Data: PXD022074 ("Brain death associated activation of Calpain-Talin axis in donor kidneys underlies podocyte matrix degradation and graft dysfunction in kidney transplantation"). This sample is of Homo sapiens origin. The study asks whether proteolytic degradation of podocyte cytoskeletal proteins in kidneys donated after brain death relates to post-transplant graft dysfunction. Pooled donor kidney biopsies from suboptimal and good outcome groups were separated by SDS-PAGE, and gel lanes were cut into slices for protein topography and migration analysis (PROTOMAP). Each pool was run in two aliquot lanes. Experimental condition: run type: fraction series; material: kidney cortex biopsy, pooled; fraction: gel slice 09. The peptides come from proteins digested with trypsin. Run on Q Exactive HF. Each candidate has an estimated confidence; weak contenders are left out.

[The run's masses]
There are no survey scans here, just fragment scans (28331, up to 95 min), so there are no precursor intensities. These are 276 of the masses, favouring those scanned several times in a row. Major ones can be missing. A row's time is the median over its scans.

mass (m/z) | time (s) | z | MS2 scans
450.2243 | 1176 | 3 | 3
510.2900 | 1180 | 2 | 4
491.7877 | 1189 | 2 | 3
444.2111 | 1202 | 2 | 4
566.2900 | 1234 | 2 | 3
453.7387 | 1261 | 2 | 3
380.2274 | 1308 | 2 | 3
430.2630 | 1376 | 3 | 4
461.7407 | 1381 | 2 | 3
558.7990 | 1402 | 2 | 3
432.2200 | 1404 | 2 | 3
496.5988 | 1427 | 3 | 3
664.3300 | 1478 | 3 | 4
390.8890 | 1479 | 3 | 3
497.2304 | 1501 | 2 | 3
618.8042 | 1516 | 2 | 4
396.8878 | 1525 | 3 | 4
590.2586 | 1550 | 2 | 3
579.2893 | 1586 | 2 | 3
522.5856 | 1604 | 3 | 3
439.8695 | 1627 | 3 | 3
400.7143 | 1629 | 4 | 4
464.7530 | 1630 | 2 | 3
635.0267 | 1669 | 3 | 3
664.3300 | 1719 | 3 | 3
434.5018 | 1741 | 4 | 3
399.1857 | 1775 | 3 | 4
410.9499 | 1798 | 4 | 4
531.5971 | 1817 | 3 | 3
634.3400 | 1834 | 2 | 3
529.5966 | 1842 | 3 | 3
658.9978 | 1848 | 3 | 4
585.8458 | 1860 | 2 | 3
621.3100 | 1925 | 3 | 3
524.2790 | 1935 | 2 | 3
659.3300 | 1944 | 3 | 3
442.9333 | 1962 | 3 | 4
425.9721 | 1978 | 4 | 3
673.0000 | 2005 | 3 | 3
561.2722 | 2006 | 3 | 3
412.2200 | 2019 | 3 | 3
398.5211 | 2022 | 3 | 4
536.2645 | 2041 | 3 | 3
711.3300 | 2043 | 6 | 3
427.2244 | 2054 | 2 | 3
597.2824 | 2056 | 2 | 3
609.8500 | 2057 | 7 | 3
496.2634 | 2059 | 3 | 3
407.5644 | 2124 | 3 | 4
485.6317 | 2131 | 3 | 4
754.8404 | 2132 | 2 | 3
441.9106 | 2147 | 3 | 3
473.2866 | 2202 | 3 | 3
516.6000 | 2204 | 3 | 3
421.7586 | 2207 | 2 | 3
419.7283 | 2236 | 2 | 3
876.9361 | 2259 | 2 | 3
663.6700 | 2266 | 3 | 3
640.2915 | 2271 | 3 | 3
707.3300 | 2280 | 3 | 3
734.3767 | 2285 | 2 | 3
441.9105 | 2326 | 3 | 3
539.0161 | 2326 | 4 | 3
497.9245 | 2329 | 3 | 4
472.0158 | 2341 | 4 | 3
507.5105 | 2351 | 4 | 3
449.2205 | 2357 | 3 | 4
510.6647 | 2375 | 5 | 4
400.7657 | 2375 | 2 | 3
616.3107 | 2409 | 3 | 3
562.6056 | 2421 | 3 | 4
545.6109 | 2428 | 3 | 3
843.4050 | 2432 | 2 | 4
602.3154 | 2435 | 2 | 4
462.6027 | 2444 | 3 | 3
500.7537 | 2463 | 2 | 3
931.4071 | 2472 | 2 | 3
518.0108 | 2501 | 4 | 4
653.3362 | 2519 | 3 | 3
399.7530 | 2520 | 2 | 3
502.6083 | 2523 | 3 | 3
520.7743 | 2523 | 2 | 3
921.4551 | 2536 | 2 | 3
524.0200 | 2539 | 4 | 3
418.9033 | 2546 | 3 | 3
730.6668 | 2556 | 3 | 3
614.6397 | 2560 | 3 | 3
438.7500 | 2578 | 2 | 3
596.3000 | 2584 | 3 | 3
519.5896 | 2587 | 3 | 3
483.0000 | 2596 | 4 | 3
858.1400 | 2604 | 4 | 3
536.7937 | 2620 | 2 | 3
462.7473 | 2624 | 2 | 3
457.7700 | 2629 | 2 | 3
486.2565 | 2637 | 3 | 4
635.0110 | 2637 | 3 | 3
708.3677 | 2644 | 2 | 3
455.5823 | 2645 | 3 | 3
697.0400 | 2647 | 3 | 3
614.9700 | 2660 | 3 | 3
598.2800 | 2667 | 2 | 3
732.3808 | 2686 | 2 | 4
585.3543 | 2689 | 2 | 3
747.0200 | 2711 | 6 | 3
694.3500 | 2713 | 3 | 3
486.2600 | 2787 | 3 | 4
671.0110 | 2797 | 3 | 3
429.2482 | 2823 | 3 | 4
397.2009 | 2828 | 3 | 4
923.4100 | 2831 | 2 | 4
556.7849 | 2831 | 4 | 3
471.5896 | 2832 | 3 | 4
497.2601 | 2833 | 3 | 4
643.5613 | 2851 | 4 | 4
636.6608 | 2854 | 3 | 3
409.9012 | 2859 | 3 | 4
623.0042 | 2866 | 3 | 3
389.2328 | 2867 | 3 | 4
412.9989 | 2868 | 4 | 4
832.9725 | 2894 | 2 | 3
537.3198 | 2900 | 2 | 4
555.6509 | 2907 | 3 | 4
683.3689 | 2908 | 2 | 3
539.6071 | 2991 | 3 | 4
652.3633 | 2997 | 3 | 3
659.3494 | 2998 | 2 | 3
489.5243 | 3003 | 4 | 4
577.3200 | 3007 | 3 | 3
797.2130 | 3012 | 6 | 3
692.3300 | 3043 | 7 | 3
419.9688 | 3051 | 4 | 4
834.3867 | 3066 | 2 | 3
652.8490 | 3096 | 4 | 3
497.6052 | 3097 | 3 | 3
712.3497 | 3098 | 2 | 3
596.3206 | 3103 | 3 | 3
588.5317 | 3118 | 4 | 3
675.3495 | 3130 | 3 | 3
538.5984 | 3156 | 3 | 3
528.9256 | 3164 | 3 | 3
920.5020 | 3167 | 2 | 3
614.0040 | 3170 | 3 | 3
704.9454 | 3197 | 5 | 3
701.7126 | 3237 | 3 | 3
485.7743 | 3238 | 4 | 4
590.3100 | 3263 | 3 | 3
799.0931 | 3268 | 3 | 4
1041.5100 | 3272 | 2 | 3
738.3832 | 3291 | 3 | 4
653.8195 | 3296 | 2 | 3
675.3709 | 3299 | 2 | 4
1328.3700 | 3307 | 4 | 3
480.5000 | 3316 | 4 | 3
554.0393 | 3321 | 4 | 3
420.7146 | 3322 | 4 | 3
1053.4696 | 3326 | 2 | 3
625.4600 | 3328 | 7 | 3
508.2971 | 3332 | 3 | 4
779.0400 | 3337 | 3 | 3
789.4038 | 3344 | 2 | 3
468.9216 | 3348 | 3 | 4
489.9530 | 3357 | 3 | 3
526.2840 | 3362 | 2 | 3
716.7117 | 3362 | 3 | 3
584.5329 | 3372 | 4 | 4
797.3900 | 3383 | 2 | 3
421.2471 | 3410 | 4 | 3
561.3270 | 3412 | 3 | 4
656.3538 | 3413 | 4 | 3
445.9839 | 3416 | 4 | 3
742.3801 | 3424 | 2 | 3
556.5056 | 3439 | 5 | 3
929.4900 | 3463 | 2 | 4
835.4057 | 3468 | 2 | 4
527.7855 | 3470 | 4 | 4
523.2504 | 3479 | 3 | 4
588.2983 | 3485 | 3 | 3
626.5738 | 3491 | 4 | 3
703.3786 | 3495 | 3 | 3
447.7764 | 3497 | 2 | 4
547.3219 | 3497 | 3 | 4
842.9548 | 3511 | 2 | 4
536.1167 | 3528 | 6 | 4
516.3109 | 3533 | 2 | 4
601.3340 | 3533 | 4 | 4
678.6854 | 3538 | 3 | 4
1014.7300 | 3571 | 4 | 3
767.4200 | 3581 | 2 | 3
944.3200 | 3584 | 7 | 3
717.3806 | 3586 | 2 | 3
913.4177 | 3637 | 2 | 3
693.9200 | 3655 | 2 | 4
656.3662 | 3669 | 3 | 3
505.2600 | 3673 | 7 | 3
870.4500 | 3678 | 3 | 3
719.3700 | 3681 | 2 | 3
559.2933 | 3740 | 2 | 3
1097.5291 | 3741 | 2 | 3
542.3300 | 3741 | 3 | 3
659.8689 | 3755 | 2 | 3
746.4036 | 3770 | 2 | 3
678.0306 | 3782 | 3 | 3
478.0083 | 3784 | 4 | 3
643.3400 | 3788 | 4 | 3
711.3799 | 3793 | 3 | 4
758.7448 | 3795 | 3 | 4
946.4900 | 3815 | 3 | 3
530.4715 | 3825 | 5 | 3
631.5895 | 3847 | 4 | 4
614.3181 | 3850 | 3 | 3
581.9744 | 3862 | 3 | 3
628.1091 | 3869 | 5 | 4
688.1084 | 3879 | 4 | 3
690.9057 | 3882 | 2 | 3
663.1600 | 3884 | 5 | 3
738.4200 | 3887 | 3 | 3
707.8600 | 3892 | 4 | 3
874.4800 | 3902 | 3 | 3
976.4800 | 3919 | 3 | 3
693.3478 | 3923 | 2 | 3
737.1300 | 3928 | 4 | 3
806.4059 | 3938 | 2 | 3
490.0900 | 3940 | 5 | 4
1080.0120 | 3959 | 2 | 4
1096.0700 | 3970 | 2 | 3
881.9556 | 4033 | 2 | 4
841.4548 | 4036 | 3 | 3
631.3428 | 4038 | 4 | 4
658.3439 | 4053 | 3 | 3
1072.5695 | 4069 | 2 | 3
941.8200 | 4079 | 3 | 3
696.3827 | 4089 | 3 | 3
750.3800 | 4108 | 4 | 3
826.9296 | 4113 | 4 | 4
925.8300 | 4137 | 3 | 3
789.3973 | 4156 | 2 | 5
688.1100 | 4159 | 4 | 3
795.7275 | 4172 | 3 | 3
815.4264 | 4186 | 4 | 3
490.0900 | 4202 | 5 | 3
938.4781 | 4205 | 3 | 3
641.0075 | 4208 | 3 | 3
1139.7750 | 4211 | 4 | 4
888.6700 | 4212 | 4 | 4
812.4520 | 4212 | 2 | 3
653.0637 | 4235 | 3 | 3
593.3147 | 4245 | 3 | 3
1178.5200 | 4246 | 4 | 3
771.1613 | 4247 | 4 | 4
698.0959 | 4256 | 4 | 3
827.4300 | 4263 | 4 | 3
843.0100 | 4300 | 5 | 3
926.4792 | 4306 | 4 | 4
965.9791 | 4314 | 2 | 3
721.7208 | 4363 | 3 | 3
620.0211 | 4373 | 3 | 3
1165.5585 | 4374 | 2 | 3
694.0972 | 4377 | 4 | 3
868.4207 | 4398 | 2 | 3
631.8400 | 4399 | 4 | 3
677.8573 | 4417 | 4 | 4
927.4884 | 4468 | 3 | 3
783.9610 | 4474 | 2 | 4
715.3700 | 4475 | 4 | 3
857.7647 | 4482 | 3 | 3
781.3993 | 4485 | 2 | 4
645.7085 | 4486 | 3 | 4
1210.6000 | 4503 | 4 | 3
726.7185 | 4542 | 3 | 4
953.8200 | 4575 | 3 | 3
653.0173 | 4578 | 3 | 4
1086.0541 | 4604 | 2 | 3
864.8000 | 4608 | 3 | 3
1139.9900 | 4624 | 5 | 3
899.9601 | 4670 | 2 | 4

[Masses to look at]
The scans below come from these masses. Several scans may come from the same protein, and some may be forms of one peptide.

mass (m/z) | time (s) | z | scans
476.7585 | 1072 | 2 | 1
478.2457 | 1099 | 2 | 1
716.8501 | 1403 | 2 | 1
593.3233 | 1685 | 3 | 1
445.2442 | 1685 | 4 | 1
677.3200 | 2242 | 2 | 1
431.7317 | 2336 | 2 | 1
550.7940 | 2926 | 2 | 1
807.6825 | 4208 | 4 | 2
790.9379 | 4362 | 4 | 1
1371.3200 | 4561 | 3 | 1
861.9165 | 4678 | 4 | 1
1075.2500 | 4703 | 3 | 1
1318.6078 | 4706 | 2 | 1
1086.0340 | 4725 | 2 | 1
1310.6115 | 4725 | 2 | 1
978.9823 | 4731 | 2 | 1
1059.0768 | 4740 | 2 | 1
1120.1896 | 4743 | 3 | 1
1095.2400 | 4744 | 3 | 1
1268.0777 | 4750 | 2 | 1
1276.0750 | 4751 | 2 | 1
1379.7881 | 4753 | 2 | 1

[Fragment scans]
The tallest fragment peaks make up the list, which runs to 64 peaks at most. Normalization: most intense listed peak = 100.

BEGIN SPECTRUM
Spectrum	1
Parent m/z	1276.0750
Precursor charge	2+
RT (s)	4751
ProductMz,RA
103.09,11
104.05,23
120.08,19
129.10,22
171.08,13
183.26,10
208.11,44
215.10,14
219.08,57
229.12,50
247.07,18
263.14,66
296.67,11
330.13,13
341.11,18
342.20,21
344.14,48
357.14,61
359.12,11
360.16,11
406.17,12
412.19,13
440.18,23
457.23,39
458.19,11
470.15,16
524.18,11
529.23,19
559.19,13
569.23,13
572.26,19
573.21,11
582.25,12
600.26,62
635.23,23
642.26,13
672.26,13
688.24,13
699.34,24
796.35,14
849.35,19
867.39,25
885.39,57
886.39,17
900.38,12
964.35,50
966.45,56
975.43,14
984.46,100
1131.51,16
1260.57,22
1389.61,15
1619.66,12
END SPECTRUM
Peptide: unknown

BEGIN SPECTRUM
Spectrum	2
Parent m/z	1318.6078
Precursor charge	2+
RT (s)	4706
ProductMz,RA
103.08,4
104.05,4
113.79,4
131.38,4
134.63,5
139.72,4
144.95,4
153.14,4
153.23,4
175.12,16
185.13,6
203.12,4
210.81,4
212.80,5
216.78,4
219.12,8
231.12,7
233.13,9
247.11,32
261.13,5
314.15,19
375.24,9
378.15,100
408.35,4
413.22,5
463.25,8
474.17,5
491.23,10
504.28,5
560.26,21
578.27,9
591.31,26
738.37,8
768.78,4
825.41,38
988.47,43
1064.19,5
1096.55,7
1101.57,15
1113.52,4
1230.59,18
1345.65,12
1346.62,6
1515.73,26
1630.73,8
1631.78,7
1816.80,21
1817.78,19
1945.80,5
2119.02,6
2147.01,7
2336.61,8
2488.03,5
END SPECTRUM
Peptide: M[+15.9949]VMISLEGEDGLDEIYSFSESLR [0.70]; else MVM[+15.9949]ISLEGEDGLDEIYSFSESLR [0.30]
The fragments leave the site open.
Ions assigned (best match): imm M (104.05); y1 (175.12); int. VM-28 (203.12); a2 (219.12); int. VM (231.12); b2 (247.11); b3-64 (314.15); y3 (375.24); b3 (378.15); b4 (491.23); y4 (504.28); b5-18 (560.26); b5 (578.27); y5 (591.31); y6 (738.37); y7 (825.41); y8 (988.47); y9 (1101.57); y10 (1230.59); y11 (1345.65); y13 (1515.73); y14 (1630.73); y16 (1816.80)

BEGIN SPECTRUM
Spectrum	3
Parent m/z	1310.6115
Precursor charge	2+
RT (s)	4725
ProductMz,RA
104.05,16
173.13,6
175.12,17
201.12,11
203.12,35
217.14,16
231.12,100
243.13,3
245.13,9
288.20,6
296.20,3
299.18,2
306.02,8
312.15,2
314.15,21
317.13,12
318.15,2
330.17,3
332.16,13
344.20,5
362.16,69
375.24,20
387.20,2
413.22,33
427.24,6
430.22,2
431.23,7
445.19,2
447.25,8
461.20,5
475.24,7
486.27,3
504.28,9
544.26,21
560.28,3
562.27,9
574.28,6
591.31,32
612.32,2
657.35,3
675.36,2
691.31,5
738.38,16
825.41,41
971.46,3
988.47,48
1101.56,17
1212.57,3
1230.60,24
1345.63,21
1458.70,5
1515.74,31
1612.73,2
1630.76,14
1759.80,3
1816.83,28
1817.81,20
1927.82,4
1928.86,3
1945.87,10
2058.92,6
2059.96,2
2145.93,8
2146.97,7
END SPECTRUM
Peptide: MVMISLEGEDGLDEIYSFSESLR [0.99]
Ions assigned: imm M (104.05); int. IS-28 (173.13); y1 (175.12); int. IS (201.12); a2 (203.12); int. MI-28 (217.14); b2 (231.12); int. LE (243.13); int. MI (245.13); y2 (288.20); int. SLE-18 (312.15); int. MIS-18 (314.15); int. SLE (330.17); int. MIS (332.16); int. VMI (344.20); b3 (362.16); y3 (375.24); int. VMIS (431.23); a4 (447.25); b4 (475.24); y4-18 (486.27); y4 (504.28); b5-18 (544.26); b5 (562.27); y5-17 (574.28); y5 (591.31); b6-18 (657.35); b6 (675.36); y6 (738.38); y7 (825.41); y8 (988.47); y9 (1101.56); y10-18 (1212.57); y10 (1230.60); y11 (1345.63); y12 (1458.70); y13 (1515.74); y14-18 (1612.73); y14 (1630.76); y15 (1759.80); y16 (1816.83); y17-18 (1927.82); y17-17 (1928.86); y17 (1945.87); y18 (2058.92)

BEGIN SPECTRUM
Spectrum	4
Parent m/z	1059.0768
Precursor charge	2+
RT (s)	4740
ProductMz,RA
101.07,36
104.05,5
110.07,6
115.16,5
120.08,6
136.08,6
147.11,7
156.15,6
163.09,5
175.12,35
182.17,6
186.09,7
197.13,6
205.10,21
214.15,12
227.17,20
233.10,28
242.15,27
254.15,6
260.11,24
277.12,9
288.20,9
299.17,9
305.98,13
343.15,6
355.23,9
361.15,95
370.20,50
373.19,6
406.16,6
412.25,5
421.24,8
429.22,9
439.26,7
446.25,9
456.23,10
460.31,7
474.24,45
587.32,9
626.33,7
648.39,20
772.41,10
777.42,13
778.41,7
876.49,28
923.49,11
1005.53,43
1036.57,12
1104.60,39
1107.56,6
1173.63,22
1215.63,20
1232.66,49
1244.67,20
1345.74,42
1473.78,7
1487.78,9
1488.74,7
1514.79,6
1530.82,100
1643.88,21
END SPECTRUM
Peptide: TMQLLGQLQVEVENFVLR [0.99]
Ions assigned: imm Q (101.07); imm M (104.05); imm F (120.08); y1 (175.12); int. GQ (186.09); a2 (205.10); int. QL-28 (214.15); int. LL (227.17); b2 (233.10); int. QL (242.15); int. MQ (260.11); y2 (288.20); int. LGQ (299.17); b3-18 (343.15); int. QLL (355.23); b3 (361.15); int. MQL (373.19); int. QLLG (412.25); a4 (446.25); b4-18 (456.23); b4 (474.24); b5 (587.32); b6-18 (626.33); y5 (648.39); b7 (772.41); y6 (777.42); y7 (876.49); y8 (1005.53); y9 (1104.60); y10-17 (1215.63); y10 (1232.66); y11 (1345.74); y12 (1473.78); y13 (1530.82); y14 (1643.88)

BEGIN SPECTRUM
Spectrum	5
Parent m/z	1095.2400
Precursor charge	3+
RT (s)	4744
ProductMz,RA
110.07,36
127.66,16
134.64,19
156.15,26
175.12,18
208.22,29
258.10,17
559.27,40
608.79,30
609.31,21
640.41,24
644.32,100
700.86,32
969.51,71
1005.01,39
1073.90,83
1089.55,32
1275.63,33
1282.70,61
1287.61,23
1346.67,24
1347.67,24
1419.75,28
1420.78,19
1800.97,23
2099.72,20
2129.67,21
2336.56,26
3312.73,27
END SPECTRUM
Peptide: VFAARDDEAAAVALSSLIHALDDLDM[+15.9949]VAIVR [0.60]
Ions assigned: imm H (110.07); y1 (175.12); b11(2+) (559.27); y6-64 (640.41); b13(2+) (644.32); b14(2+) (700.86); b19(2+) (969.51); b20(2+) (1005.01); prec-64(3+) (1073.90); prec-17(3+) (1089.55); b13 (1287.61); y12 (1346.67); y12 13C (1347.67); y13-64 (1419.75); b18 (1800.97)

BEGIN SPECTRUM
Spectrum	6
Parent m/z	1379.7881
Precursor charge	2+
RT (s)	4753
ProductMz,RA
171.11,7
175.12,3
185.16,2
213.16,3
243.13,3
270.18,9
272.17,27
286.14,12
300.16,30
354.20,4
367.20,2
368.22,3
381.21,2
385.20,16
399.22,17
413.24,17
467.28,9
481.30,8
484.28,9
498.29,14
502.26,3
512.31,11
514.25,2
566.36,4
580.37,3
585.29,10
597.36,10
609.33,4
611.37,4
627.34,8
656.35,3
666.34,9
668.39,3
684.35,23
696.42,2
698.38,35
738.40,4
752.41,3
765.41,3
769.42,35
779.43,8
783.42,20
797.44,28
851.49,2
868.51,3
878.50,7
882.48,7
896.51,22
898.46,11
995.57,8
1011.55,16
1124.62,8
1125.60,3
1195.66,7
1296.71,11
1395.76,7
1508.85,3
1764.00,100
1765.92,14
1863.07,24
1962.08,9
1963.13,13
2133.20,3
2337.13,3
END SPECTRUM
Peptide: LGELVDGLVVPSALVTAILEAPVTEPR [0.99]
Ions assigned: b2 (171.11); y1 (175.12); int. LV-28 (185.16); int. LV (213.16); int. EL (243.13); int. GLV (270.18); y2 (272.17); int. DGL (286.14); b3 (300.16); int. GELV (399.22); b4 (413.24); y4 (502.26); b5 (512.31); b6-18 (609.33); b6 (627.34); a7 (656.35); b7-18 (666.34); b7 (684.35); y6 (698.38); y7 (769.42); b8-18 (779.43); b8 (797.44); a9 (868.51); b9-18 (878.50); y17(2+) (882.48); b9 (896.51); y8 (898.46); b10 (995.57); y9 (1011.55); y10 (1124.62); y11 (1195.66); y12 (1296.71); y13 (1395.76); y14 (1508.85); y17 (1764.00); y18 (1863.07)

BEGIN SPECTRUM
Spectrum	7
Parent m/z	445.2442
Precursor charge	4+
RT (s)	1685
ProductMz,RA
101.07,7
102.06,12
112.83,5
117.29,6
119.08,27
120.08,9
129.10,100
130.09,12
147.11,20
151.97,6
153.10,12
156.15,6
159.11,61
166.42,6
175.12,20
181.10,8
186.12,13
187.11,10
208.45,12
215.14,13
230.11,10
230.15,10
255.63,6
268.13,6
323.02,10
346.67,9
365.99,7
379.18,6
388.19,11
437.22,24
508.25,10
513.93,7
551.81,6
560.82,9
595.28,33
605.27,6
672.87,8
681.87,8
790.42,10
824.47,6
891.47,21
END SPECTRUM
Peptide: TQSVEITKTDTEGKIK [0.90]
Ions assigned: imm Q (101.07); imm E (102.06); y1-18 (129.10); y1-17 (130.09); y1 (147.11); b2 (230.11); y10-18(2+) (551.81); y10(2+) (560.82); y12-18(2+) (672.87); y12(2+) (681.87); y7 (790.42); y8 (891.47)

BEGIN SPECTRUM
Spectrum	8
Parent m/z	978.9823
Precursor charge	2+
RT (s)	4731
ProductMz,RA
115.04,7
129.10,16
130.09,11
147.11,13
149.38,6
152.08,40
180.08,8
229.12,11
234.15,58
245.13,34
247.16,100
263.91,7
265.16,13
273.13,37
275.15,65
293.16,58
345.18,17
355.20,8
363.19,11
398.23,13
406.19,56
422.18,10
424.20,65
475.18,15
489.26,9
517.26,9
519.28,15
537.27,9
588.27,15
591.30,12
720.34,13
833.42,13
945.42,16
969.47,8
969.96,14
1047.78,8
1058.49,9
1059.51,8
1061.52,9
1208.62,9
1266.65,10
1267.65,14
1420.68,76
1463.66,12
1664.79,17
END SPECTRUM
Peptide: [+42.0106]-HLMLPDFDLLEDIESK [0.85]
Ions assigned: y1-18 (129.10); y1-17 (130.09); y1 (147.11); a1 (152.08); b1 (180.08); int. DL (229.12); y2 (234.15); int. LM (245.13); a2 (265.16); b2-18 (275.15); b2 (293.16); y3-18 (345.18); y3 (363.19); b3-18 (406.19); b3 (424.20); int. PDFD (475.18); b4-18 (519.28); y5 (591.30); y6 (720.34); y7 (833.42); y12 (1420.68); y14 (1664.79)

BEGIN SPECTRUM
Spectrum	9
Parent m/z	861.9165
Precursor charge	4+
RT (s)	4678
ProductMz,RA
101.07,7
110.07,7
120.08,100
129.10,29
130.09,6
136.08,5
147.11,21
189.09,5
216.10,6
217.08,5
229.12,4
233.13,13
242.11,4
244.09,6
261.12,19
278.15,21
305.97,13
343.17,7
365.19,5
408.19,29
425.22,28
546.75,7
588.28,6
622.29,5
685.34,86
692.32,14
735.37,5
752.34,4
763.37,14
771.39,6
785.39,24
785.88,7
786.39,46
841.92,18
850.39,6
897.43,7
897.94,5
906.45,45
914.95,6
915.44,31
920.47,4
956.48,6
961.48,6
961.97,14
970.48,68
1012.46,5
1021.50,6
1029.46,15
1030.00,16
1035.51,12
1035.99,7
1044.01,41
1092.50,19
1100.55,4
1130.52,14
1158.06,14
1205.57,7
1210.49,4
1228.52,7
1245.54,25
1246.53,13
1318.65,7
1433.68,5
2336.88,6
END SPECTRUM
Peptide: KASFEEASNQLINHIEQFLDTNETPYFMK [0.99]
Ions assigned: imm Q (101.07); imm H (110.07); imm F (120.08); y1-18 (129.10); y1-17 (130.09); imm Y (136.08); y1 (147.11); int. DT-28 (189.09); int. TN (216.10); int. DT (217.08); int. LD (229.12); int. NE (244.09); y2-17 (261.12); y2 (278.15); y5(2+) (343.17); int. INH (365.19); y3-17 (408.19); y3 (425.22); b10(2+) (546.75); y4 (588.28); y5 (685.34); b6 (692.32); b7 (763.37); b14(2+) (785.39); y6 (786.39); b15(2+) (841.92); b8 (850.39); y7-18 (897.43); b16-17(2+) (897.94); b16(2+) (906.45); y7 (915.44); y24(3+) (961.48); b17-17(2+) (961.97); b17(2+) (970.48); y8-17 (1012.46); y8 (1029.46); b18-17(2+) (1035.51); b18(2+) (1044.01); b10 (1092.50); b19(2+) (1100.55); y9 (1130.52); b20(2+) (1158.06); b11 (1205.57); y10-17 (1228.52); y10 (1245.54); b12 (1318.65)

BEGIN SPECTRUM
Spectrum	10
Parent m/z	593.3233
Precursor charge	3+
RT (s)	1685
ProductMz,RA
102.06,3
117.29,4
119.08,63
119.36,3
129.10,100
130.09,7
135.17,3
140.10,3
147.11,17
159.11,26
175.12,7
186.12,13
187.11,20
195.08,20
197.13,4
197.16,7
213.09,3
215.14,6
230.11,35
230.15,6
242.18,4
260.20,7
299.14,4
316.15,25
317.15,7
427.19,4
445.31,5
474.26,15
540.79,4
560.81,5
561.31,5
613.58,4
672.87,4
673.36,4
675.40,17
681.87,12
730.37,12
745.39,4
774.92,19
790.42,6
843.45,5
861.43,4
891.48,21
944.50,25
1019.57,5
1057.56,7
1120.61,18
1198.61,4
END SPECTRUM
The same neutral mass as scan 7, at another charge and at about the same time. Shared peaks include that scan's b2, y1, y7, y8, y10(2+) and y12(2+).
Peptide: TQSVEITKTDTEGKIK [0.99]
Ions assigned: imm E (102.06); y1-18 (129.10); y1-17 (130.09); y1 (147.11); b2-17 (213.09); b2 (230.11); y2-18 (242.18); y2 (260.20); b3-18 (299.14); int. SVE (316.15); b3 (317.15); y4 (445.31); y10(2+) (560.81); y10(2+) 13C (561.31); y12-18(2+) (672.87); y12-17(2+) (673.36); y6 (675.40); y12(2+) (681.87); y14(2+) (774.92); y7 (790.42); y8 (891.48); y9 (1019.57); y10 (1120.61)

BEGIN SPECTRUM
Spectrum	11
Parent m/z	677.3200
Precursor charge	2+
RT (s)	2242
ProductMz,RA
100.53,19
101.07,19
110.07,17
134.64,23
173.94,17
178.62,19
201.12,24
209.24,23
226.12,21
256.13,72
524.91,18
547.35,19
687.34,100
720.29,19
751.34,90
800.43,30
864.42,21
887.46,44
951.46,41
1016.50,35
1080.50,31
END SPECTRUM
Peptide: SSVESLSQDVM[+15.9949]R [0.90]
Ions assigned: imm Q (101.07); b3-18 (256.13); y6-64 (687.34); y6 (751.34); y7-64 (800.43); y7 (864.42); y8-64 (887.46); y8 (951.46); y9-64 (1016.50); y9 (1080.50)

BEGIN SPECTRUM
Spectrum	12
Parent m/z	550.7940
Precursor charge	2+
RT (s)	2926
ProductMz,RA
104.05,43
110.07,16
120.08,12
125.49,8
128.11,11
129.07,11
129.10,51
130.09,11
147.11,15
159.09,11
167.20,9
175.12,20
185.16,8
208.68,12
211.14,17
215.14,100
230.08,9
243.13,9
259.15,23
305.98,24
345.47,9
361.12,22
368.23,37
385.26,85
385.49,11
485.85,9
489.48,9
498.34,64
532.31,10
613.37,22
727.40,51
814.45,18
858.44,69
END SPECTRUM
Peptide: EIMNDIPIR [0.99]
Ions assigned: imm M (104.05); y1 (175.12); int. IP (211.14); a2 (215.14); int. ND (230.08); b2 (243.13); int. MND (361.12); y3-17 (368.23); y3 (385.26); y4 (498.34); y5 (613.37); y6 (727.40); y7 (858.44)

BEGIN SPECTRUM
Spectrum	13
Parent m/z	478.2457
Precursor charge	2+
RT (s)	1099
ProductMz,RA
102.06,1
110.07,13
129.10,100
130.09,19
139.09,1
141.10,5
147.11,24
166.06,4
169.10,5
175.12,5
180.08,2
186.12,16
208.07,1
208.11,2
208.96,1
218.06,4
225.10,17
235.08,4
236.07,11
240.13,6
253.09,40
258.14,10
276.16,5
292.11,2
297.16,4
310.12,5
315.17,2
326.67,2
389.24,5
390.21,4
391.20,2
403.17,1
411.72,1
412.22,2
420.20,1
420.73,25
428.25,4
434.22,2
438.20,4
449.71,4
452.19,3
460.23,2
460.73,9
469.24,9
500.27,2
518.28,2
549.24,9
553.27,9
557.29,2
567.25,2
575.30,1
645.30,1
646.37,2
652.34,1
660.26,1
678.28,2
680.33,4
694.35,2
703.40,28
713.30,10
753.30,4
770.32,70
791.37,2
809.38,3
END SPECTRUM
Peptide: DHGKELEK [0.99]
Ions assigned: imm E (102.06); imm H (110.07); y1-18 (129.10); y1-17 (130.09); y1 (147.11); a2 (225.10); b2-18 (235.08); b2 (253.09); y2-18 (258.14); y2 (276.16); b3-18 (292.11); int. GKE-18 (297.16); b3 (310.12); int. GKE (315.17); y3 (389.24); y7-18(2+) (411.72); y7-17(2+) (412.22); b4-18 (420.20); y7(2+) (420.73); int. GKEL (428.25); b4 (438.20); prec-18(2+) (469.24); y4-18 (500.27); y4 (518.28); b5-18 (549.24); b5 (567.25); y5 (646.37); a6 (652.34); b6 (680.33); y6 (703.40); b7-18 (791.37); b7 (809.38)
Likely interfering peptide: GKGC[+57.0215]YNTR (2+), giving y1 (175.12); b2 (186.12); y3 (390.21); b4 (403.17); y4 (553.27); y5 (713.30); y6 (770.32)

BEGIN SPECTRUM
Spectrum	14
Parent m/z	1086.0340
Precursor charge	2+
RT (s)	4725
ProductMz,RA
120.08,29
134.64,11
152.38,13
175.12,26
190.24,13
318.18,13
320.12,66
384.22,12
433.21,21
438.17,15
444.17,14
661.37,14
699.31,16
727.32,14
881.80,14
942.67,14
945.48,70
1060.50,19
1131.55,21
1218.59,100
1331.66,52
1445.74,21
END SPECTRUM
Peptide: DGFLMYLLSADGSAFSLAHR [0.90]
Ions assigned: imm F (120.08); y1 (175.12); int. GFL (318.18); b3 (320.12); b4 (433.21); a6 (699.31); b6 (727.32); y9 (945.48); y11 (1131.55); y12 (1218.59); y13 (1331.66)

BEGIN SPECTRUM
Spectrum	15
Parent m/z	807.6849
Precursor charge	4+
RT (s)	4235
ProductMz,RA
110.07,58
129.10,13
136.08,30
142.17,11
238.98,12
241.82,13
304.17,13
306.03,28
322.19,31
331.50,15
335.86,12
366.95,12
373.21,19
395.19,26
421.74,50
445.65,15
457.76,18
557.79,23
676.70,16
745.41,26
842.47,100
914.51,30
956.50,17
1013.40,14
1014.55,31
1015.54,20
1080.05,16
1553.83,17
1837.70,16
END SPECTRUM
Peptide: ALHPREPLPPIQQHIWNMLNPPAEVTTK [0.60]
Ions assigned: imm H (110.07); y1-18 (129.10); b3-18 (304.17); b3 (322.19); y7(2+) (373.21); int. PPAE (395.19); y8(2+) (421.74); b8(2+) (457.76); b17(3+) (676.70); y7 (745.41); y8 (842.47); b8 (914.51); y9 (956.50); b17(2+) (1014.55)

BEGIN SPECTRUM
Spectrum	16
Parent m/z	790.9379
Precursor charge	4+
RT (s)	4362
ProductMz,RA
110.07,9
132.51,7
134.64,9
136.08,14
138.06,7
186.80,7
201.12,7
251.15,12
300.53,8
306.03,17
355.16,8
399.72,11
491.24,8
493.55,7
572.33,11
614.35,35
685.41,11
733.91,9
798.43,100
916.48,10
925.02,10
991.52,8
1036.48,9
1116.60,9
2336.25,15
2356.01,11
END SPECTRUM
Peptide: HLHAILGPMLLNRPLDGVTNSLPSPEQLK [0.90]
Ions assigned: imm H (110.07); int. VT (201.12); b2 (251.15); int. PEQ (355.16); y7(2+) (399.72); b5 (572.33); y5 (614.35); b6 (685.41); b13(2+) (733.91); y7 (798.43); b17(2+) (925.02); b21-18(2+) (1116.60)

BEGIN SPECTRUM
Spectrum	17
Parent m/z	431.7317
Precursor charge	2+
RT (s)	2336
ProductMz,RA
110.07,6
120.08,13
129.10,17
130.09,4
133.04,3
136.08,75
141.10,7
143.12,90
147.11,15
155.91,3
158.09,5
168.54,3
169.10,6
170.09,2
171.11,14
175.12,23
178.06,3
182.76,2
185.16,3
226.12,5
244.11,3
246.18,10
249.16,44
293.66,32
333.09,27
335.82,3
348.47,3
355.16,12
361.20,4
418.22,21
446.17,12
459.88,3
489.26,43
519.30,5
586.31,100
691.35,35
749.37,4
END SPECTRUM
Peptide: IYPAGWR [0.99]
Ions assigned: imm Y (136.08); int. PA-28 (141.10); y1-17 (158.09); int. PA (169.10); y1 (175.12); int. PAG (226.12); int. GW (244.11); a2 (249.16); y5(2+) (293.66); y2 (361.20); y4 (489.26); y5 (586.31); y6 (749.37)

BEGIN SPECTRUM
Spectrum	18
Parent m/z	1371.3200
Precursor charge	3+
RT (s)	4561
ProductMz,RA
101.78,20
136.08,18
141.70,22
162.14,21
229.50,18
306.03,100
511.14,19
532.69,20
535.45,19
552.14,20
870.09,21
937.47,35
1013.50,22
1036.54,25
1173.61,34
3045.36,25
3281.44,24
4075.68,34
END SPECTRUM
Peptide: LPC[+57.0215]SFVTHALLGSYAVQAELGDYDAEEHVGNYVSELR via the M+2 peak [0.50]; else LPC[+57.0215]SFVTHALLGSYAVQ[+0.9840]AELGDYDAEEHVGNYVSELR via the M+1 peak [0.10]
The extra dalton could be deamidation or an isotope peak.
Ions assigned (best match): imm Y (136.08); y8 (937.47); b9 (1013.50); y9 (1036.54); y10 (1173.61)

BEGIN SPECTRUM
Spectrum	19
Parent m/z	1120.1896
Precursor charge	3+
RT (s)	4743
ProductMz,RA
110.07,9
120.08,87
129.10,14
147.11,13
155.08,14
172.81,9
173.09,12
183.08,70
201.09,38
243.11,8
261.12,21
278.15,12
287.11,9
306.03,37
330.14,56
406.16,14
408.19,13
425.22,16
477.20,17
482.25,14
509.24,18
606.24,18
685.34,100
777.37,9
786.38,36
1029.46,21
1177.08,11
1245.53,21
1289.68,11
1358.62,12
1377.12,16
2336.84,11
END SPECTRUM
Peptide: [+42.0106]-ASFEEASNQLINHIEQFLDTNETPYFMK [0.40]
Ions assigned: imm H (110.07); imm F (120.08); y1-18 (129.10); y1 (147.11); a2 (173.09); b2-18 (183.08); b2 (201.09); int. NQ (243.11); y2-17 (261.12); y2 (278.15); b3-18 (330.14); int. FEE (406.16); y3-17 (408.19); y3 (425.22); b4 (477.20); int. TPYF (509.24); b5 (606.24); y5 (685.34); y6 (786.38); y8 (1029.46); y19(2+) (1177.08); y10 (1245.53); y11 (1358.62); b24-18(2+) (1377.12)

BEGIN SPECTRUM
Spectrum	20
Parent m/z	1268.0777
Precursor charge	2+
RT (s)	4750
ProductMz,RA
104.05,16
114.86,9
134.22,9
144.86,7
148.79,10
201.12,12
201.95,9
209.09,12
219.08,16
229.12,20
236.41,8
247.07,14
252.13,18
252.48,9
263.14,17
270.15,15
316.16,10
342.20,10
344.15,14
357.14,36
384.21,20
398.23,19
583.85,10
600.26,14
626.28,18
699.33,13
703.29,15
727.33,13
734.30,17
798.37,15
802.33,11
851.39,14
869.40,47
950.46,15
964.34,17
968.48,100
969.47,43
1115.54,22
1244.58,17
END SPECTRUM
Peptide: [+26.0157]-DKPSGDTAAVFEEGGDVDDLLDMI [0.40]
Ions assigned: imm M (104.05); int. DL-28 (201.12); int. DM-28 (219.08); int. DL (229.12); int. DM (247.07); b2-18 (252.13); y2 (263.14); b2 (270.15); int. DLL (342.20); int. DDL (344.15); int. PSGD (357.14); b6 (626.28); a7 (699.33); b7 (727.33); b8 (798.37); b17(2+) (851.39); b9 (869.40); b10-18 (950.46); b10 (968.48); b11 (1115.54); b12 (1244.58)

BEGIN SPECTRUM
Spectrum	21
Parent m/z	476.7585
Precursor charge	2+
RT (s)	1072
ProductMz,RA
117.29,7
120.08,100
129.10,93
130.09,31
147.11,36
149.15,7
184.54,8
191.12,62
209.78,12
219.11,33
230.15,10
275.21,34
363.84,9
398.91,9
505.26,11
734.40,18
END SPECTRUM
Peptide: FATKDDKK [0.99]
Ions assigned: imm F (120.08); y1-18 (129.10); y1-17 (130.09); y1 (147.11); a2 (191.12); b2 (219.11); int. TK (230.15); y2 (275.21); y4 (505.26); y6 (734.40)

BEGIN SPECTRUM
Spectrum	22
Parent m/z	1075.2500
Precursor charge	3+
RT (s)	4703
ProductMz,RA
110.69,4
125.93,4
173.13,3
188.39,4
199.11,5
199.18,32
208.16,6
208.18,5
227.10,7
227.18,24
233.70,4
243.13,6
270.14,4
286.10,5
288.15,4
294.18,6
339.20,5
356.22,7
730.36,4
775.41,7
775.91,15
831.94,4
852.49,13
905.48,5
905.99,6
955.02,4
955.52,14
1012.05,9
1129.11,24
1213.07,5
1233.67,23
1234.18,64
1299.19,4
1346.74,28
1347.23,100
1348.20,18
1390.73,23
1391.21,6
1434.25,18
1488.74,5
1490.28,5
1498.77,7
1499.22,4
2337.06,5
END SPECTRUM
Peptide: LLESSPEPLSFIVFIPEWREPPTPALTR via the M+2 peak [0.90]
Ions assigned: a2 (199.18); b2 (227.18); int. TPA (270.14); b3 (356.22); y13(2+) (775.41); y13(2+) 13C (775.91); y14(2+) (831.94); y8 (852.49); y15(2+) (905.48); y16(2+) (955.02); y16(2+) 13C (955.52); y21(2+) (1233.67); y23(2+) (1346.74)

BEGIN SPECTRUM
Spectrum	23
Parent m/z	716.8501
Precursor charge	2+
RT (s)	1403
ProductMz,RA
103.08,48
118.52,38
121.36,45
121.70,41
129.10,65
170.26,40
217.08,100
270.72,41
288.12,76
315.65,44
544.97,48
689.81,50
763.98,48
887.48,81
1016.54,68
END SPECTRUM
Peptide: SEAEEGEVRTPTK [0.90]
Ions assigned: y1-18 (129.10); b2 (217.08); b3 (288.12); y8 (887.48); y9 (1016.54)

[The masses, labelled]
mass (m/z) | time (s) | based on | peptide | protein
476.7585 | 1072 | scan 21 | FATKDDKK | NCBP3
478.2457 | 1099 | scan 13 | DHGKELEK | CD2AP
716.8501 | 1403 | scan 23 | SEAEEGEVRTPTK | EPB41L1
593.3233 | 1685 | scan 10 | TQSVEITKTDTEGKIK | CD2AP
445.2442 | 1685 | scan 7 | TQSVEITKTDTEGKIK | CD2AP
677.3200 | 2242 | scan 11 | SSVESLSQDVM[+15.9949]R | VPS52
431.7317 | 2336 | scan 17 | IYPAGWR | PLCD1
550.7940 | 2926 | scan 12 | EIMNDIPIR | PCIF1
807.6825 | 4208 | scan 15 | ALHPREPLPPIQQHIWNMLNPPAEVTTK (uncertain) | XRCC5, if the peptide is right
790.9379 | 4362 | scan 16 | HLHAILGPMLLNRPLDGVTNSLPSPEQLK | PLCD1
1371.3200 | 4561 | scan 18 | LPC[+57.0215]SFVTHALLGSYAVQAELGDYDAEEHVGNYVSELR via the M+2 peak (only a guess) | EPB41L1, if the peptide is right
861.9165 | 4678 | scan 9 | KASFEEASNQLINHIEQFLDTNETPYFMK | XRCC5
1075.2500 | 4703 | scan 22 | LLESSPEPLSFIVFIPEWREPPTPALTR via the M+2 peak | PCIF1
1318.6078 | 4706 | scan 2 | M[+15.9949]VMISLEGEDGLDEIYSFSESLR (site uncertain) | XRCC5
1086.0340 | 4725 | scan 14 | DGFLMYLLSADGSAFSLAHR | PLCD1
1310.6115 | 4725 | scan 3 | MVMISLEGEDGLDEIYSFSESLR | XRCC5
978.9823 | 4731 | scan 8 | [+42.0106]-HLMLPDFDLLEDIESK | XRCC5
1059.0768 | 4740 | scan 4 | TMQLLGQLQVEVENFVLR | VPS52
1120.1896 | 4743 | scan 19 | [+42.0106]-ASFEEASNQLINHIEQFLDTNETPYFMK (only a guess) | XRCC5, if the peptide is right
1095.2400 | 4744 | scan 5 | VFAARDDEAAAVALSSLIHALDDLDM[+15.9949]VAIVR (uncertain) | XRCC5, if the peptide is right
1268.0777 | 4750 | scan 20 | [+26.0157]-DKPSGDTAAVFEEGGDVDDLLDMI (only a guess) | XRCC5, if the peptide is right
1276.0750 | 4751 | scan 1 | unassigned | -
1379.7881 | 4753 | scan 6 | LGELVDGLVVPSALVTAILEAPVTEPR | VPS52

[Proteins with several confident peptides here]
- Scans 2, 3, 8 and 9: 3 peptides of X-ray repair cross-complementing protein 5 (XRCC5, P13010). These scans cover residues 82-97, 210-232 and 606-634 of its 732 residues. Scans 5, 15, 19 and 20 may belong here too.
- Scans 4, 6 and 11: 3 peptides of Vacuolar protein sorting-associated protein 52 homolog (VPS52, Q8N1B4). These scans cover residues 168-194, 532-549 and 651-662 of its 723 residues.
- Scans 7, 10 and 13: 2 peptides of CD2-associated protein (CD2AP, Q9Y5K6). These scans cover residues 254-269 and 603-610 of its 639 residues.
- Scans 12 and 22: 2 peptides of mRNA (2'-O-methyladenosine-N(6)-)-methyltransferase (PCIF1, Q9H4Z3). These scans cover residues 266-274 and 571-598 of its 704 residues.
- Scans 14, 16 and 17: 3 peptides of 1-phosphatidylinositol 4,5-bisphosphate phosphodiesterase delta-1 (PLCD1, P51178). These scans cover residues 273-292, 404-432 and 550-556 of its 756 residues.